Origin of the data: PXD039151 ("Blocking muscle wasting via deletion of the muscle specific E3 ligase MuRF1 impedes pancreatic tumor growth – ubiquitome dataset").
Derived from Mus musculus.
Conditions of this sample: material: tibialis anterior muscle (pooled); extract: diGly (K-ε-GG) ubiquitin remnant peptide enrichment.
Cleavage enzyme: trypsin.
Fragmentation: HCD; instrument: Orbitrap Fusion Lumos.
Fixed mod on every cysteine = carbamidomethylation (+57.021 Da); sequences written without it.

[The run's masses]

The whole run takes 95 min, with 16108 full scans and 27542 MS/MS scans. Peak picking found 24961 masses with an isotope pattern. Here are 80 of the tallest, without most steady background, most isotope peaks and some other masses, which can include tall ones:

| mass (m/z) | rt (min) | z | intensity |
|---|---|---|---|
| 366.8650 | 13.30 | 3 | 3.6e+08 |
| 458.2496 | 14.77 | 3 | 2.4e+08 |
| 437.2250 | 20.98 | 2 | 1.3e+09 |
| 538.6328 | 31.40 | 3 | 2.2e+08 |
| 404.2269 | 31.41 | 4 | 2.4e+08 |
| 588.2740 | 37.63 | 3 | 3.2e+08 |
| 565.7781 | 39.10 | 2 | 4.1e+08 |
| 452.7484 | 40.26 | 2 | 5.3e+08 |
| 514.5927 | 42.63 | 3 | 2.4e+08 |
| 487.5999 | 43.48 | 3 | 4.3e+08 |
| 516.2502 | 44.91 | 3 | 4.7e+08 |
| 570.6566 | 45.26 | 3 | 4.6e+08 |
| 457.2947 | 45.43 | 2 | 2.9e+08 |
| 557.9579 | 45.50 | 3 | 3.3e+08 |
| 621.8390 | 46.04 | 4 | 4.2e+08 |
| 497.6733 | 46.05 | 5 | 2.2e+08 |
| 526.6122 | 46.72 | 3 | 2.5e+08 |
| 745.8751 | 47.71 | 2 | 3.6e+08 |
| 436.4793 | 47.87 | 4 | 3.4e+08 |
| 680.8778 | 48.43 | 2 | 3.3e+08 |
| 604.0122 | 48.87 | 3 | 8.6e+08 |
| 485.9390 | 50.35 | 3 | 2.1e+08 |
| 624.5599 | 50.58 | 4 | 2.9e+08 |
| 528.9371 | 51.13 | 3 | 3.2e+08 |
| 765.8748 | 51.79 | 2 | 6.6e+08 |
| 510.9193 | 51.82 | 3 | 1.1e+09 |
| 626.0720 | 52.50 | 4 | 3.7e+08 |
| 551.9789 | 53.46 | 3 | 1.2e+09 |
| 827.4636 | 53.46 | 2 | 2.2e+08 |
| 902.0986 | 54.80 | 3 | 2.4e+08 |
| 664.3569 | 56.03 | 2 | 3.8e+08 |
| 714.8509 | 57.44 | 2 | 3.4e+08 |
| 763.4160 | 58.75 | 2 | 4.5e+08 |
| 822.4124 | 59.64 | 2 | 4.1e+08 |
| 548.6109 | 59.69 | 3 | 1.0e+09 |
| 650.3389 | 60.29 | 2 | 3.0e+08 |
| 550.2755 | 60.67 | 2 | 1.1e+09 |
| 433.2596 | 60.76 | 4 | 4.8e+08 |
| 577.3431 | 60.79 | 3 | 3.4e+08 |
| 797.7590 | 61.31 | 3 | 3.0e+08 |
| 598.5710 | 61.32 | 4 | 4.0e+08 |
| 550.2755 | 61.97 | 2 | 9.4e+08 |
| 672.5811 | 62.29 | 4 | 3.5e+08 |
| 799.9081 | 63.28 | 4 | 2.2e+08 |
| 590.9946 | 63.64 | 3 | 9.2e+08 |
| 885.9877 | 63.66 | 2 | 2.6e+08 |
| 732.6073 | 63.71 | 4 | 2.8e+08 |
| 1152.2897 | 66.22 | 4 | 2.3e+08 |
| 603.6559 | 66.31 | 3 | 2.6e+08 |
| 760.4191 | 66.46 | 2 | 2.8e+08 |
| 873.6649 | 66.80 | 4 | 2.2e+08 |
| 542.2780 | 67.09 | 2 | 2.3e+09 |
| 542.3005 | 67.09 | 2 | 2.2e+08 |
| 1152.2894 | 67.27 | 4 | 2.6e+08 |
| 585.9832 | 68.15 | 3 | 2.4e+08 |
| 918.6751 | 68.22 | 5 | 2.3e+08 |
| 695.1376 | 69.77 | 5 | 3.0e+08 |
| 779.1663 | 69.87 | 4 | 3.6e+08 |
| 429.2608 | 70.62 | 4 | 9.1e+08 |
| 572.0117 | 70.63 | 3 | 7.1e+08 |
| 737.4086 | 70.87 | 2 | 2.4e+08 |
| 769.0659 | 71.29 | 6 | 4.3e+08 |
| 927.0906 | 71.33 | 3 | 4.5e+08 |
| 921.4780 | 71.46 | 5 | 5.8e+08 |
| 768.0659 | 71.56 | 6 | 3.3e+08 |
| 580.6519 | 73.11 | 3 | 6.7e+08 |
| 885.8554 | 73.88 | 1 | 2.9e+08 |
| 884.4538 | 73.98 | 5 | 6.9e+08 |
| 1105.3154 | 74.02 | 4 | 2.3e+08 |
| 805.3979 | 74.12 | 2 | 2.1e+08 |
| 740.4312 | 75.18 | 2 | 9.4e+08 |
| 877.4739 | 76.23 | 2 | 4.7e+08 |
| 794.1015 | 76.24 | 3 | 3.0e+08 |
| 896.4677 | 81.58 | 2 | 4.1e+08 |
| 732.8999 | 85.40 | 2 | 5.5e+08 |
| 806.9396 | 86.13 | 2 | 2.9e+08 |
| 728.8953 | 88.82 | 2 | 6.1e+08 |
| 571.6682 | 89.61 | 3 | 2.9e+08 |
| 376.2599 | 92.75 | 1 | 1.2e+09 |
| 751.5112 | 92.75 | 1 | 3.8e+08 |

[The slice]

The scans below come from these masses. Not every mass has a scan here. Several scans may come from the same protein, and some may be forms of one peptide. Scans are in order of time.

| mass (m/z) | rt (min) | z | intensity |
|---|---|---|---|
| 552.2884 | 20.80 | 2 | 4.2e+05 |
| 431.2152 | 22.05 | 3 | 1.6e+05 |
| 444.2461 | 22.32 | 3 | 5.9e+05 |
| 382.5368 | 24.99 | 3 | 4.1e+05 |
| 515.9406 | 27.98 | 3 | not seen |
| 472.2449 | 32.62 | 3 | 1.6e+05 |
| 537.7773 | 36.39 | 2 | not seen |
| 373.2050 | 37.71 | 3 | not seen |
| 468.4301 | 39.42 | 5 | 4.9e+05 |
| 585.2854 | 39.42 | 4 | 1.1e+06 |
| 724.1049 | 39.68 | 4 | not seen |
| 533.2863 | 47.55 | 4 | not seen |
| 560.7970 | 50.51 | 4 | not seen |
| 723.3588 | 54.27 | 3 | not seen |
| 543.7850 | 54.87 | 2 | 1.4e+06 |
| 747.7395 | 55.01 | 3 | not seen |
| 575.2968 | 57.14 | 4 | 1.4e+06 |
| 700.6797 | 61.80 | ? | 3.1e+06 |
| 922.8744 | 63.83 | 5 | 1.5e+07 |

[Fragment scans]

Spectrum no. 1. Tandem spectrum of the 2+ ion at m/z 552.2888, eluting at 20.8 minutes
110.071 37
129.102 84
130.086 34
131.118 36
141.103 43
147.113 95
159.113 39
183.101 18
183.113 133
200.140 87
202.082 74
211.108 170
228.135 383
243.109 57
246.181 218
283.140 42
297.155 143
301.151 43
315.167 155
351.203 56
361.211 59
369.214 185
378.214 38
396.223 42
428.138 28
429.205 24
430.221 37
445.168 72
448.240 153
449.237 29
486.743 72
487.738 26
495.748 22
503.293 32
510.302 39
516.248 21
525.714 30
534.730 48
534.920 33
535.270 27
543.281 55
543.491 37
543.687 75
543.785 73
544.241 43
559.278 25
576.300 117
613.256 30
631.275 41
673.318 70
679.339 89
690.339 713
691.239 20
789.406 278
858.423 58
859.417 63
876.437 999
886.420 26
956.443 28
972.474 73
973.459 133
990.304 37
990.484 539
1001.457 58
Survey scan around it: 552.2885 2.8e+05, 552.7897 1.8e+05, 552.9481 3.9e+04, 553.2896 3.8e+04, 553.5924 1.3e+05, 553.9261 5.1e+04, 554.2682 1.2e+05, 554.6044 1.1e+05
Fragment annotation: 129.102: y1-H2O, 130.086: y1-NH3, 147.113: y1, 200.140: a2, 202.082: int(NS), 211.108: b2-NH3, 228.135: b2, 243.109: int(NQ), 246.181: y2, 283.140: int(NSV-H2O), 297.155: b3-H2O, 301.151: int(NSV), 315.167: b3, 361.211: y3, 396.223: b4-H2O, 445.168: int(NQSD), 448.240: y4, 486.743: y9-H2O 2+, 495.748: y9 2+, 543.281: precursor-H2O 2+, 543.785: precursor-H2O 2+ iso1, 559.278: y5-NH3, 576.300: y5, 673.318: y6-NH3, 690.339: y6, 789.406: y7, 858.423: y8-H2O, 859.417: y8-NH3, 876.437: y8, 972.474: y9-H2O, 973.459: y9-NH3, 990.484: y9
Peptide: INSVNQSDVK
Probability: 0.99

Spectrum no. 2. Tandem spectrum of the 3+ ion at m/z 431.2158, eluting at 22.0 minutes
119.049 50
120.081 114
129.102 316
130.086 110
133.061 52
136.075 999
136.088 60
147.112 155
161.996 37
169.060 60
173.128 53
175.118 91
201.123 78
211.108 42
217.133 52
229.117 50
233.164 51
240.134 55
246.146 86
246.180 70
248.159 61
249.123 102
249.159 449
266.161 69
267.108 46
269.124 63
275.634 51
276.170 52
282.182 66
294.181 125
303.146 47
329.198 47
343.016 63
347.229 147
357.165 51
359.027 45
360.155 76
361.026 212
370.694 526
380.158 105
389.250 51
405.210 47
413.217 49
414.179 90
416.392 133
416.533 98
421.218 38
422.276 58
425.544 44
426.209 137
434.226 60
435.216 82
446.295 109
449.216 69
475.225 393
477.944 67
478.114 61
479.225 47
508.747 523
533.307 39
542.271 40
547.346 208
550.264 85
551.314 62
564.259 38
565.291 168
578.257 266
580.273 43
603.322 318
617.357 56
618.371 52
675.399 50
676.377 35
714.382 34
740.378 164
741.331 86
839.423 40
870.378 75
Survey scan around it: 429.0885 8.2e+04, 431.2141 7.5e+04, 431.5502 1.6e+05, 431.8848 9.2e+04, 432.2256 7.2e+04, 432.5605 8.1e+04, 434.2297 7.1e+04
Fragment annotation: 120.081: immonium F, 129.102: y1-H2O, 130.086: y1-NH3, 136.075: immonium Y, 147.112: y1, 276.170: y2-H2O, 294.181: y2, 303.146: b2-NH3, 405.210: int(EKF), 413.217: y6-H2O 2+, 421.218: a3, 422.276: y3, 425.544: precursor-NH3 3+, 449.216: b3, 533.307: y4-H2O, 550.264: a4, 551.314: y4, 564.259: b8-H2O 2+, 578.257: b4, 714.382: y5, 741.331: b5, 870.378: b6
Peptide: YREEYEKFK
Probability: 0.99

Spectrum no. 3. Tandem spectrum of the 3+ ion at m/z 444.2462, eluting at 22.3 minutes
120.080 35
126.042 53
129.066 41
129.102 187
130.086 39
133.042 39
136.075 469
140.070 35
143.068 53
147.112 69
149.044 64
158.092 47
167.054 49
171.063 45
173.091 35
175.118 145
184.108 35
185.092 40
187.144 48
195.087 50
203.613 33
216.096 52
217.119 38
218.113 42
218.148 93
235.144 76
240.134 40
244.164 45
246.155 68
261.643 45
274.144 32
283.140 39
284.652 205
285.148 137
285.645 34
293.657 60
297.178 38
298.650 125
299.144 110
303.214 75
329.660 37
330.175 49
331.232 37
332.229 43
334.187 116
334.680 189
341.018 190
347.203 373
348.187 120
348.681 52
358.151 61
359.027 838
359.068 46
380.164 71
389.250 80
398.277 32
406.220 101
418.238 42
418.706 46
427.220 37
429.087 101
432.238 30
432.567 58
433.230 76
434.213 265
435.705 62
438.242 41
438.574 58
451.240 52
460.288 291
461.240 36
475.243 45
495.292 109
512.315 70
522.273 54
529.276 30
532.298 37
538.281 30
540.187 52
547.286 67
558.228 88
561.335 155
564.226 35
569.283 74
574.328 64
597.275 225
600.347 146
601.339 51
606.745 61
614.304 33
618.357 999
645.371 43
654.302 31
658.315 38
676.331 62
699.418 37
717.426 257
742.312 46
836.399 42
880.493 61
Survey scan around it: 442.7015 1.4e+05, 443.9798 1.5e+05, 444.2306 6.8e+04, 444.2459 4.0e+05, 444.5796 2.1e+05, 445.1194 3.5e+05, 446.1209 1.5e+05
Fragment annotation: 120.080: b2-H2O 2+, 136.075: immonium Y, 158.092: y1-NH3, 173.091: int(TA), 175.118: y1, 195.087: int(GH), 217.119: b4-H2O 2+, 240.134: b2-NH3, 246.155: y2, 298.650: b5-H2O 2+, 299.144: b5-NH3 2+, 330.175: y3-NH3, 347.203: y3, 348.187: b6-H2O 2+, 348.681: b6-NH3 2+, 358.151: int(GHY), 427.220: b8-H2O 2+, 432.238: y8-NH3 2+, 433.230: b4-H2O, 434.213: b4-NH3, 438.242: precursor-H2O 3+, 438.574: precursor-NH3 3+, 451.240: b4, 460.288: y4, 529.276: y10-NH3 2+, 561.335: y5, 597.275: b5-NH3, 600.347: y6-H2O, 614.304: b5, 618.357: y6, 699.418: y7-H2O, 717.426: y7, 880.493: y8
Peptide: QKGHYVGTLTAR
Probability: 0.99

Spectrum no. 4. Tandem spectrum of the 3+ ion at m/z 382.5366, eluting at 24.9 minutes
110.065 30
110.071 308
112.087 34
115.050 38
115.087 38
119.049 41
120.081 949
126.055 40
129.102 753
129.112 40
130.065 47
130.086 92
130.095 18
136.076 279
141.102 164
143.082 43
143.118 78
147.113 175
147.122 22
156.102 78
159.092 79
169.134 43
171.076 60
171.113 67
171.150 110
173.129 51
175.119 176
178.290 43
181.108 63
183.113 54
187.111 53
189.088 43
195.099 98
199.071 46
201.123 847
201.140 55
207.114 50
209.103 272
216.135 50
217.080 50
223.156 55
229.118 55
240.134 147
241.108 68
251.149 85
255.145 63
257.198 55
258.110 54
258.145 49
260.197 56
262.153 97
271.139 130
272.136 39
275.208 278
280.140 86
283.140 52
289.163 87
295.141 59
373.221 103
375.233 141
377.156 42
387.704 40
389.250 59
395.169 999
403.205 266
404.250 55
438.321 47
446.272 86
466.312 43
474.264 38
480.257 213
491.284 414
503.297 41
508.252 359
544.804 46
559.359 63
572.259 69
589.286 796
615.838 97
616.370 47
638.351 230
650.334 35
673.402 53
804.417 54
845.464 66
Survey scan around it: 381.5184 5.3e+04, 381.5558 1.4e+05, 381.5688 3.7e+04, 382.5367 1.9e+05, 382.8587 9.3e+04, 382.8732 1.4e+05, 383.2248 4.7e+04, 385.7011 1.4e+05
Fragment annotation: 110.071: immonium H, 120.081: immonium F, 129.102: y1-H2O, 130.086: y1-NH3, 147.113: y1, 181.108: a2, 209.103: b2, 257.198: y2-H2O, 258.110: int(AAD), 275.208: y2, 280.140: b3, 377.156: b4-H2O, 395.169: b4, 404.250: y3, 480.257: a5, 491.284: y4, 508.252: b5, 638.351: y5
Peptide: HAADIFSEKK
Probability: 0.99

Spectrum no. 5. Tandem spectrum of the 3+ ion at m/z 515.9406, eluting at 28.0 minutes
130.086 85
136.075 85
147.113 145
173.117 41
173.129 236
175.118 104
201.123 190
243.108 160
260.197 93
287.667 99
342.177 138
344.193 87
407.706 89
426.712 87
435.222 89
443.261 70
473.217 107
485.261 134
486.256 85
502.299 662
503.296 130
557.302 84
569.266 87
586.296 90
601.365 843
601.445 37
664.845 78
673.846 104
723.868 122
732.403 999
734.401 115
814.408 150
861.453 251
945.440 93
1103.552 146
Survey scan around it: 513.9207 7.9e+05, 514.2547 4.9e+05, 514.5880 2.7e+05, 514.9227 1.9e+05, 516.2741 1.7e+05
Fragment annotation: 130.086: y1-NH3, 147.113: y1, 173.129: a2, 201.123: b2, 243.108: int(NQ), 260.197: y2, 342.177: int(VNQ), 344.193: int(TK(+114.04)), 407.706: b6 2+, 443.261: b3, 473.217: int(MVNQ), 486.256: y8-H2O 2+, 502.299: y4, 557.302: b4, 586.296: int(TK(+114.04)NQ), 601.365: y5, 723.868: y11 2+, 732.403: y6, 814.408: b6, 861.453: y7, 945.440: b7, 1103.552: y9
Peptide: VTK(+114.04)NQEMVNQIK
Probability: 0.99

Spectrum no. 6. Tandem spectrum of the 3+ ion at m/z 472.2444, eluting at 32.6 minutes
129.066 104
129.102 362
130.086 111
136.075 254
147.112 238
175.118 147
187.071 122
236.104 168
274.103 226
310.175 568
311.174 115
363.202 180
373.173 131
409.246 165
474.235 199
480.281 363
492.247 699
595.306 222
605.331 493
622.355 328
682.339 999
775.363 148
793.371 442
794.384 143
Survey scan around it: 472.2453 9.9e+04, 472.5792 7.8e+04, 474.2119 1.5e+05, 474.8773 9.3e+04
Fragment annotation: 129.102: y1-H2O, 130.086: y1-NH3, 136.075: immonium Y, 147.112: y1, 187.071: int(DA), 274.103: int(SDA), 310.175: y2, 363.202: b3, 373.173: int(SDAV), 409.246: y3, 474.235: b4-H2O, 480.281: y4, 492.247: b4, 595.306: y5, 605.331: b5, 682.339: y6, 793.371: y7-NH3
Peptide: KAYELQSDAVYK
Probability: 0.99

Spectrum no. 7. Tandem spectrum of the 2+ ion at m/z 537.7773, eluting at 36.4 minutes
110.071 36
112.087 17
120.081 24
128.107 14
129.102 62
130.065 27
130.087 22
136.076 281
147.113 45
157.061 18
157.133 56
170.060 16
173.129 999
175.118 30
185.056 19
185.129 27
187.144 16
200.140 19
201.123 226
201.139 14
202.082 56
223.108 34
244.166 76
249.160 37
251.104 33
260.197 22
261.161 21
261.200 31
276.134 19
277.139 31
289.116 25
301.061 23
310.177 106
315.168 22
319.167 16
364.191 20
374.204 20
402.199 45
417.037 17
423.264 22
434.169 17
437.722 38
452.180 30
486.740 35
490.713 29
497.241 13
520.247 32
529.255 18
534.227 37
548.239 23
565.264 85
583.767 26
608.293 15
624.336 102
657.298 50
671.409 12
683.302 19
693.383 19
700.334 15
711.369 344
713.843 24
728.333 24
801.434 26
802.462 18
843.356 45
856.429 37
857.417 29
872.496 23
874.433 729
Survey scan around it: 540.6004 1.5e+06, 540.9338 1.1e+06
Fragment annotation: 129.102: y1-H2O, 130.087: y1-NH3, 136.076: immonium Y, 147.113: y1, 173.129: a2, 201.123: b2, 202.082: int(SN), 223.108: int(YS-CO), 251.104: int(YS), 289.116: int(SSN), 310.177: y2, 315.168: int(SNI), 364.191: b3, 402.199: int(SSNI), 423.264: y3, 437.722: y7 2+, 452.180: int(YSSN), 520.247: b5-H2O, 529.255: precursor-NH3 2+, 624.336: y5, 711.369: y6, 856.429: y7-H2O, 857.417: y7-NH3, 874.433: y7
Peptide: SLYSSNIYK
Probability: 0.99

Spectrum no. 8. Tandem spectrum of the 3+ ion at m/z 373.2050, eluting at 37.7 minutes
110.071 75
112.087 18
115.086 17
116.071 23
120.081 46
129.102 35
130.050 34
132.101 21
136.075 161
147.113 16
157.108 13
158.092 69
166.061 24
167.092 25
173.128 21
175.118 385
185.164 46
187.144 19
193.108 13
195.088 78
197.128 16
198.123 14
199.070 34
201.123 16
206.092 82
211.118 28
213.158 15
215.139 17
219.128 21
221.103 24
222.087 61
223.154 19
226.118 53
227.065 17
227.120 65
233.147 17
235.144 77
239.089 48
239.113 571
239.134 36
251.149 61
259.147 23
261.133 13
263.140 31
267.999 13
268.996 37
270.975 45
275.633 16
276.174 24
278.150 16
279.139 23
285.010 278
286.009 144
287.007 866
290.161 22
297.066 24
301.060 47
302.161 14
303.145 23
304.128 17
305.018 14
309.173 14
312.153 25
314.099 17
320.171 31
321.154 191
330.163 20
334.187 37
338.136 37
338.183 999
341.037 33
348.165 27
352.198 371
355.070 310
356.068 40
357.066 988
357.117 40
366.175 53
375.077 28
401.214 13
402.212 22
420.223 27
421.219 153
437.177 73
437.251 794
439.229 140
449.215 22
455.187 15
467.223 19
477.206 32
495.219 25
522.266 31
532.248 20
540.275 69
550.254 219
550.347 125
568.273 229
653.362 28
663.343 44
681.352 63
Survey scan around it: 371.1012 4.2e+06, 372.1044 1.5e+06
Fragment annotation: 110.071: immonium H, 112.087: immonium R-NH3, 136.075: immonium Y, 157.108: y1-H2O, 158.092: y1-NH3, 173.128: int(LS-CO), 175.118: y1, 185.164: int(LV-CO), 201.123: int(LS), 211.118: a2, 213.158: int(LV), 219.128: y3 2+, 221.103: b2-H2O, 223.154: int(HL-CO), 235.144: int(VY-CO), 239.113: b2, 251.149: int(HL), 263.140: int(VY), 275.633: b5-H2O 2+, 312.153: int(LSE-H2O), 320.171: y2-H2O, 321.154: y2-NH3, 330.163: int(LSE), 334.187: b3-H2O, 338.183: y2, 352.198: b3, 420.223: y3-NH3, 421.219: b4-H2O, 437.251: y3, 439.229: b4, 467.223: int(HLSE), 540.275: a5, 550.254: b5-H2O, 568.273: b5, 653.362: a6, 663.343: b6-H2O, 681.352: b6
Peptide: THLSELVYR
Probability: 0.99

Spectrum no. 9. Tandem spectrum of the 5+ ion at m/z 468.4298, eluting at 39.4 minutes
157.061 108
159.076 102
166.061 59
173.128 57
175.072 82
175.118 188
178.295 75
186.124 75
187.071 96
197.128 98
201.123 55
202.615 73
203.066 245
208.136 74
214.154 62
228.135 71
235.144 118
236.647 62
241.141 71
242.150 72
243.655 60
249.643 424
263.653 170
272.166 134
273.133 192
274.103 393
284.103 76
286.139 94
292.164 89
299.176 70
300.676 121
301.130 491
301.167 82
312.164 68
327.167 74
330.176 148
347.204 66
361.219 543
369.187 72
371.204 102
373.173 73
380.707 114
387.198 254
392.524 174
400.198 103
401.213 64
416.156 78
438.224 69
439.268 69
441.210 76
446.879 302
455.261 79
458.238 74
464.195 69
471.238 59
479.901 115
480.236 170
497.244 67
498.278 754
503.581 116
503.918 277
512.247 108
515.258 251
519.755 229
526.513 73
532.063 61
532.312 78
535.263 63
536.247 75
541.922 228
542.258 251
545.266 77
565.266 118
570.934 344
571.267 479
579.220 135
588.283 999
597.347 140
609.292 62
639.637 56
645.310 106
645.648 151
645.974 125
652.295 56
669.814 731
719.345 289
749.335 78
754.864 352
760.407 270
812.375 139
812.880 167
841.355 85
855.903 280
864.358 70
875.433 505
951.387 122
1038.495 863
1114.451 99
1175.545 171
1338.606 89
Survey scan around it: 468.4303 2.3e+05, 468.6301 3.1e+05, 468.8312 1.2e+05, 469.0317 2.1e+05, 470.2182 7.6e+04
Fragment annotation: 159.076: int(DA-CO), 173.128: int(LS-CO), 175.072: int(SD-CO), 175.118: y1, 187.071: int(DA), 201.123: int(LS), 203.066: int(SD), 214.154: int(QL-CO), 242.150: int(QL), 249.643: y4 2+, 273.133: int(YH-CO), 274.103: int(SDA), 286.139: int(DAV), 299.176: y5 2+, 301.130: int(YH), 361.219: y3, 369.187: b3-H2O, 371.204: int(K(+114.04)Q), 373.173: int(SDAV), 380.707: y6 2+, 387.198: b3, 392.524: y9 3+, 400.198: int(VYH), 416.156: int(HYD), 438.224: y7 2+, 446.879: y10 3+, 464.195: int(YHY), 471.238: int(AVYH), 479.901: y11 3+, 480.236: y11 3+ iso1, 497.244: b4-H2O, 498.278: y4, 503.581: y12 3+, 515.258: b4, 519.755: y8 2+, 541.922: y13 3+, 542.258: y13 3+ iso1, 570.934: y14 3+, 571.267: y14 3+ iso1, 579.220: int(YHYD), 588.283: y9 2+, 597.347: y5, 669.814: y10 2+, 719.345: y11 2+, 754.864: y12 2+, 760.407: y6, 812.375: y13 2+, 812.880: y13 2+ iso1, 855.903: y14 2+, 875.433: y7, 1038.495: y8, 1175.545: y9, 1338.606: y10
Peptide: SGK(+114.04)QLSDAVYHYDYVHSVR
Probability: 0.99

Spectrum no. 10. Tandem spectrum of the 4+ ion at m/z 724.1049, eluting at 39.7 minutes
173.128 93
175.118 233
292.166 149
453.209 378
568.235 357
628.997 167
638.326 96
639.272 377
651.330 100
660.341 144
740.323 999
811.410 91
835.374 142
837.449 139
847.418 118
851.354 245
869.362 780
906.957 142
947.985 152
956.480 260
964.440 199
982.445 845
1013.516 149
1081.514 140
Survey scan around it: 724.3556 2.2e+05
Fragment annotation: 175.118: y1, 292.166: b2, 453.209: y3, 568.235: y4, 639.272: y5, 740.323: y6, 835.374: b6, 847.418: b13-H2O 2+, 851.354: y7-H2O, 869.362: y7, 956.480: b15 2+, 964.440: y8-H2O, 982.445: y8, 1081.514: y9
Peptide: YKENYHQIKDKYTTVLETADYDR
Probability: 0.90

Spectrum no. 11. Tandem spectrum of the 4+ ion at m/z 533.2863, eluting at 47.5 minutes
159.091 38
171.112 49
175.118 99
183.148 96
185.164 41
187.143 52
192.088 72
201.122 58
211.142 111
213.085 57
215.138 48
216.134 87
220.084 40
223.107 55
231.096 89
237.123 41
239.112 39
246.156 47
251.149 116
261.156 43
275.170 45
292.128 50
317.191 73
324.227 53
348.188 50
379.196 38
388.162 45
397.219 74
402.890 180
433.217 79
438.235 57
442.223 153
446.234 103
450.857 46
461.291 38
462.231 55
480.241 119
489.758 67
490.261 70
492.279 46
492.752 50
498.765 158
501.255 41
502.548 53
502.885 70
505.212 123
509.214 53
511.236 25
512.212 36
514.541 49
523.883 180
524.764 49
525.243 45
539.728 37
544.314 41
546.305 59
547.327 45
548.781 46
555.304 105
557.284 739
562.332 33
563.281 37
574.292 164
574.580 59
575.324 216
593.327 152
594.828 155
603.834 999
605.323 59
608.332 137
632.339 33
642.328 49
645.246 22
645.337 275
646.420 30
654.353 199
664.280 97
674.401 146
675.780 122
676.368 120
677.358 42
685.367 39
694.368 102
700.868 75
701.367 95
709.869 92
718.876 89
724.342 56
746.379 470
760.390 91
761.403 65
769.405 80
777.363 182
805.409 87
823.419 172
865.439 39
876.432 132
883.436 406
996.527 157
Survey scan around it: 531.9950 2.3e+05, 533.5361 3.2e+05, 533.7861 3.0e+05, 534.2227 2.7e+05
Fragment annotation: 175.118: y1, 183.148: int(PL-CO), 187.143: int(TL-CO), 211.142: int(PL), 213.085: int(TE-H2O), 215.138: int(TL), 216.134: b2, 231.096: int(TE), 239.112: int(HT), 246.156: y2, 251.149: int(LH), 317.191: y3, 324.227: int(PLL), 379.196: b3, 402.890: y11 3+, 433.217: y8-H2O 2+, 442.223: y8 2+, 446.234: y4, 462.231: b4-H2O, 480.241: b4, 489.758: y9-H2O 2+, 490.261: y9-H2O 2+ iso1, 498.765: y9 2+, 546.305: y10-H2O 2+, 555.304: y10 2+, 562.332: int(PLLHT), 574.292: y5, 575.324: b5-H2O, 593.327: b5, 594.828: y11-H2O 2+, 603.834: y11 2+, 605.323: b16 3+, 645.337: y6, 654.353: y12 2+, 676.368: b6-H2O, 677.358: b6-NH3, 694.368: b6, 709.869: y13-H2O 2+, 718.876: y13 2+, 746.379: y7, 760.390: y14-H2O 2+, 769.405: y14 2+, 805.409: b7-H2O, 823.419: b7, 865.439: y8-H2O, 883.436: y8, 996.527: y9
Peptide: SKYTLTETPLLHTAQEAAR
Probability: 0.99

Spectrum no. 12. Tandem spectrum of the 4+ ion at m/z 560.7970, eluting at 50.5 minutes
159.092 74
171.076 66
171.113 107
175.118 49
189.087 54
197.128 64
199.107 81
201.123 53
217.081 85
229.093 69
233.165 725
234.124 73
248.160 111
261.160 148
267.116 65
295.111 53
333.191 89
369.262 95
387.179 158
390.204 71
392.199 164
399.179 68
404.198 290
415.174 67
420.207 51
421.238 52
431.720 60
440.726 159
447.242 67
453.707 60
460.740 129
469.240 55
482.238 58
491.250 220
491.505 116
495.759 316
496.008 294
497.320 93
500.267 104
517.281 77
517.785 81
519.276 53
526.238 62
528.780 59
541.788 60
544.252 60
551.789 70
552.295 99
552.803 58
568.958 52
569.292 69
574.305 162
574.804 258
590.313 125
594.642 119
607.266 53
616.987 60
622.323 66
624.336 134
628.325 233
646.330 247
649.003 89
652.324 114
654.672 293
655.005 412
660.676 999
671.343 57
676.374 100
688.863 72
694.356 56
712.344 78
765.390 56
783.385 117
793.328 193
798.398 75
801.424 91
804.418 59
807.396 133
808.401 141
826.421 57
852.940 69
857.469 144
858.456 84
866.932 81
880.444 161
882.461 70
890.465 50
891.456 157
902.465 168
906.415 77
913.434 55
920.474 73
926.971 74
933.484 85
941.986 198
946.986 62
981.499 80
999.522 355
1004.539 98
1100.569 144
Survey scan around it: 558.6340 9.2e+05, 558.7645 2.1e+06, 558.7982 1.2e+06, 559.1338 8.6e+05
Fragment annotation: 233.165: a2, 248.160: y2, 261.160: b2, 392.199: y6 2+, 399.179: int(HFN), 431.720: y7-H2O 2+, 440.726: y7 2+, 469.240: y12 3+, 482.238: y4-NH3, 491.250: y8 2+, 495.759: y17 4+, 496.008: y17 4+ iso1, 594.642: y15 3+, 628.325: y16 3+, 646.330: y5, 660.676: y17 3+, 694.356: y12-H2O 2+, 783.385: y6, 880.444: y7, 882.461: y15-H2O 2+, 891.456: y15 2+, 941.986: y16 2+, 981.499: y8
Peptide: FLPTGYRLPVDTPHFNHTK
Probability: 0.99

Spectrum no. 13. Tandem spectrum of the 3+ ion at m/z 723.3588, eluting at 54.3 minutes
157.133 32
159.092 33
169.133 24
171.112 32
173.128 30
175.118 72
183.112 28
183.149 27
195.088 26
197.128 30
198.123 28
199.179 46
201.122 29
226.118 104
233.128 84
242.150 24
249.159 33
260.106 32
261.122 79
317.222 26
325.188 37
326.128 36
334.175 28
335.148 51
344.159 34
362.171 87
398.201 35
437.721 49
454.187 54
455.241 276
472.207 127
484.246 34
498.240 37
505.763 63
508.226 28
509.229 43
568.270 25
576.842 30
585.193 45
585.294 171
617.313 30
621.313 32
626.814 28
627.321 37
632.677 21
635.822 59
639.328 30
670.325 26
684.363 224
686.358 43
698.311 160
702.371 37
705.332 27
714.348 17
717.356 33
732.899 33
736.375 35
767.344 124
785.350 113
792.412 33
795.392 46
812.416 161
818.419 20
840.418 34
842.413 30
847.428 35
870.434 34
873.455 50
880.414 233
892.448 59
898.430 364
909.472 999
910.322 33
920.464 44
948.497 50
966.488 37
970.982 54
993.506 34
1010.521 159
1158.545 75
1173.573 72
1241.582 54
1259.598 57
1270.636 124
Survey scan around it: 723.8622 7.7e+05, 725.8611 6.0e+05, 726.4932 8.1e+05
Fragment annotation: 173.128: int(IS-CO), 175.118: y1, 183.112: int(IS-H2O), 195.088: int(GH), 198.123: int(PQ-CO), 201.122: int(IS), 226.118: int(PQ), 233.128: int(PY-CO), 260.106: b2, 261.122: int(PY), 325.188: int(PQV), 326.128: int(GHM), 334.175: y5-NH3 2+, 335.148: y2, 344.159: int(PYT-H2O), 362.171: int(PYT), 398.201: y6-NH3 2+, 454.187: b4, 455.241: y7 2+, 472.207: y3, 498.240: b9 2+, 505.763: y8 2+, 568.270: y4-NH3, 585.294: y4, 626.814: y10-H2O 2+, 627.321: y10-H2O 2+ iso1, 635.822: y10 2+, 684.363: y5, 698.311: b6, 717.356: precursor-H2O 3+, 767.344: b7-H2O, 785.350: b7, 792.412: y13 2+, 795.392: y6-NH3, 812.416: y6, 840.418: b15-NH3 2+, 870.434: a8, 880.414: b8-H2O, 892.448: y7-NH3, 898.430: b8, 909.472: y7, 993.506: y8-NH3, 1010.521: y8, 1158.545: b10, 1173.573: y9, 1241.582: b11-H2O, 1259.598: b11, 1270.636: y10
Peptide: MQGHMISLPYTPQVLHCR
Probability: 0.99

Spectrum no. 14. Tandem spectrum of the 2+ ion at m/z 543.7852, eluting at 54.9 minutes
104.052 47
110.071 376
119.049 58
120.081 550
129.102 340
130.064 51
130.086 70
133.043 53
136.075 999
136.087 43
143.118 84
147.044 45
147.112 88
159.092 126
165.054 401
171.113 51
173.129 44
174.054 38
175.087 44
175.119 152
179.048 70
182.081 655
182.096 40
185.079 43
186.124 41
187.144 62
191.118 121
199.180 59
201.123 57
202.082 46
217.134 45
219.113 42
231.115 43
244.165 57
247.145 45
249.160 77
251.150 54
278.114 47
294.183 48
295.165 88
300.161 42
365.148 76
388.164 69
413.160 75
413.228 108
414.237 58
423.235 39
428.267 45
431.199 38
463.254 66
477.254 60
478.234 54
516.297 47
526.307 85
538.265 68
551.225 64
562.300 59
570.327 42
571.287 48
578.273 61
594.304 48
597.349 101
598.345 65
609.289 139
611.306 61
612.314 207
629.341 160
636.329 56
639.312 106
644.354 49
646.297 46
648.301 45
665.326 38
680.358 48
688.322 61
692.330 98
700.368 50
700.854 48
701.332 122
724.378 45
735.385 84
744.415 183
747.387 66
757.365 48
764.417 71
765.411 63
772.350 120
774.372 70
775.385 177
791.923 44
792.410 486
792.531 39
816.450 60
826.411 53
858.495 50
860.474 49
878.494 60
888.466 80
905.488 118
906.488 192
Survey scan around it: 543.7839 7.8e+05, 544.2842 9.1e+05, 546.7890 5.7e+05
Fragment annotation: 136.075: immonium Y, 159.092: immonium W, 182.081: y1, 295.165: y2, 365.148: int(SNY), 388.164: int(WSN), 428.267: b3, 478.234: int(SNYL), 551.225: int(WSNY), 612.314: b5-NH3, 629.341: b5, 775.385: b6-NH3, 792.410: b6, 888.466: b7-NH3, 905.488: b7
Peptide: KLWSNYLY
Probability: 0.95

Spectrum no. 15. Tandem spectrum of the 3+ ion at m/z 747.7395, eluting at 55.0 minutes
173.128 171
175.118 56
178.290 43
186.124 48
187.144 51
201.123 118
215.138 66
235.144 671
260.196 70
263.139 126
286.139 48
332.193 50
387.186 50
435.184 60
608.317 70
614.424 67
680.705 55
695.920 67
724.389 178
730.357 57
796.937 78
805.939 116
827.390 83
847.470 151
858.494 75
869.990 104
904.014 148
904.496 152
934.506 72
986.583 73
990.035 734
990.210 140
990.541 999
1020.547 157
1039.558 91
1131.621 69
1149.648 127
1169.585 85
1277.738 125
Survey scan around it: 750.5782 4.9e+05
Fragment annotation: 187.144: y3 2+, 215.138: int(IT), 235.144: a2, 260.196: y2, 263.139: b2, 286.139: int(GDI), 387.186: int(GDIT), 435.184: b4, 614.424: y5, 695.920: y11 2+, 796.937: y13 2+, 847.470: y14 2+, 858.494: y7, 904.014: y15 2+, 986.583: y8, 990.035: y17 2+, 990.541: y17 2+ iso1, 1039.558: y18 2+, 1131.621: y9-H2O, 1149.648: y9, 1277.738: y10
Peptide: YVGDITSDIKYKEDLQILK
Probability: 0.99

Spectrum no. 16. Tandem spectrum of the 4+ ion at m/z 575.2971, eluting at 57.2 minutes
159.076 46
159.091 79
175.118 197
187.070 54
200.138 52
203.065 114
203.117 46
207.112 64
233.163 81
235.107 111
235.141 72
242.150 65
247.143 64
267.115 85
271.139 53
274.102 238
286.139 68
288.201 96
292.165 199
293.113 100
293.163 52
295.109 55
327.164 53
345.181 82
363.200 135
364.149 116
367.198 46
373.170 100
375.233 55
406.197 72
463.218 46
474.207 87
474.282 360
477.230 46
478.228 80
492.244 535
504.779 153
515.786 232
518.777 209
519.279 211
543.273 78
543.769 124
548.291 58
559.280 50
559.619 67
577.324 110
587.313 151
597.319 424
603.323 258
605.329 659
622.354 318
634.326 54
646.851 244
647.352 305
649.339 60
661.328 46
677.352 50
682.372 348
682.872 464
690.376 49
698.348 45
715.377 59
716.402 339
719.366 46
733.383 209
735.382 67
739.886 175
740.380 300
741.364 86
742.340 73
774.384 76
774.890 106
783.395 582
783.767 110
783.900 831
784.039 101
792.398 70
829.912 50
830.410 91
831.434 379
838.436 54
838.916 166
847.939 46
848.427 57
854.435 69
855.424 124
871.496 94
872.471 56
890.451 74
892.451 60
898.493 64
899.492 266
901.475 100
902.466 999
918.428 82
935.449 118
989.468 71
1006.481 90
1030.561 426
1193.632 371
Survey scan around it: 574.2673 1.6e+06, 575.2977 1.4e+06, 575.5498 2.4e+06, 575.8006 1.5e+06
Relative to scan 6, this peptide measures about 883.45 Da heavier. Shared peaks include scan 6's b3, b4 and b5. Moved by the same mass: scan 6's y1 to 1030.561 (y8 here), y2 to 1193.632 (y9 here).
Fragment annotation: 159.076: int(DA-CO), 159.091: immonium W, 175.118: y1, 187.070: int(DA), 200.138: b2, 203.065: int(SD), 207.112: int(AY-CO), 235.107: int(AY), 242.150: int(LQ), 274.102: int(SDA), 286.139: int(DAV), 288.201: y2, 292.165: int(YK), 293.113: int(YE), 293.163: y4-H2O 2+, 363.200: b3, 364.149: int(AYE), 367.198: b6 2+, 373.170: int(SDAV), 406.197: int(YEL), 474.282: y3, 477.230: int(AYEL), 478.228: int(YKAD), 492.244: b4, 515.786: y8 2+, 543.273: y18 4+, 587.313: b5-H2O, 597.319: y9 2+, 603.323: y4, 605.329: b5, 646.851: y10 2+, 647.352: y10 2+ iso1, 682.372: y11 2+, 682.872: y11 2+ iso1, 715.377: b6-H2O, 716.402: y5, 733.383: b6, 739.886: y12 2+, 774.384: y13-H2O 2+, 774.890: y13-NH3 2+, 783.395: y13 2+, 783.900: y13 2+ iso1, 831.434: y6, 838.436: y14-H2O 2+, 838.916: y14-NH3 2+, 848.427: b15 2+, 902.466: y7, 918.428: b8-NH3, 935.449: b8, 989.468: b9-NH3, 1006.481: b9, 1030.561: y8, 1193.632: y9
Peptide: KAYELQSDAVYKADLEWLR
Probability: 0.99

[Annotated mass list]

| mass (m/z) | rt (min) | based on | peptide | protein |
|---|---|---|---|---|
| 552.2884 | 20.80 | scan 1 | INSVNQSDVK | Neb |
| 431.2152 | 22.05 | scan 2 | YREEYEKFK | Neb |
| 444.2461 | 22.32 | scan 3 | QKGHYVGTLTAR | Neb |
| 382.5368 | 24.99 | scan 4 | HAADIFSEKK | Neb |
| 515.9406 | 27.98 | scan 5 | VTK(+114.04)NQEMVNQIK | Neb |
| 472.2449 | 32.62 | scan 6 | KAYELQSDAVYK | Neb |
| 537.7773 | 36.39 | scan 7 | SLYSSNIYK | Neb |
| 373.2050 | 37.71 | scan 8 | THLSELVYR | Neb |
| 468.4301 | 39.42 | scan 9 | SGK(+114.04)QLSDAVYHYDYVHSVR | Neb |
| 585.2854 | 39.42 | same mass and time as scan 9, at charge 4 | SGK(+114.04)QLSDAVYHYDYVHSVR | Neb |
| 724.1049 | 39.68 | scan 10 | YKENYHQIKDKYTTVLETADYDR | Neb |
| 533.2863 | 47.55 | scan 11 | SKYTLTETPLLHTAQEAAR | Neb |
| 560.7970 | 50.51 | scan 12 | FLPTGYRLPVDTPHFNHTK | Neb |
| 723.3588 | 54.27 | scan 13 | MQGHMISLPYTPQVLHCR | Neb |
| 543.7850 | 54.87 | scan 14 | KLWSNYLY | Neb |
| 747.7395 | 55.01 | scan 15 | YVGDITSDIKYKEDLQILK | Neb |
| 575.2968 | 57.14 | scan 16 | KAYELQSDAVYKADLEWLR | Neb |
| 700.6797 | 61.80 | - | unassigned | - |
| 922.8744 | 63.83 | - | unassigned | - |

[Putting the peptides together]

- Scans 1, 2, 3, 4, 5, 6, 7, 8, 9, 10, 11, 12, 13, 14, 15 and 16: 16 peptides of Nebulin (Neb, A0A571BF58). These scans cover residues 4739-4750, 4826-4844, 4861-4870, 4913-4931, 5101-5112, 5138-5147, 5393-5415, 5421-5429, 5464-5472, 5629-5647, 5680-5698, 5787-5823, 5843-5850 and 5878-5886 of its 7523 residues.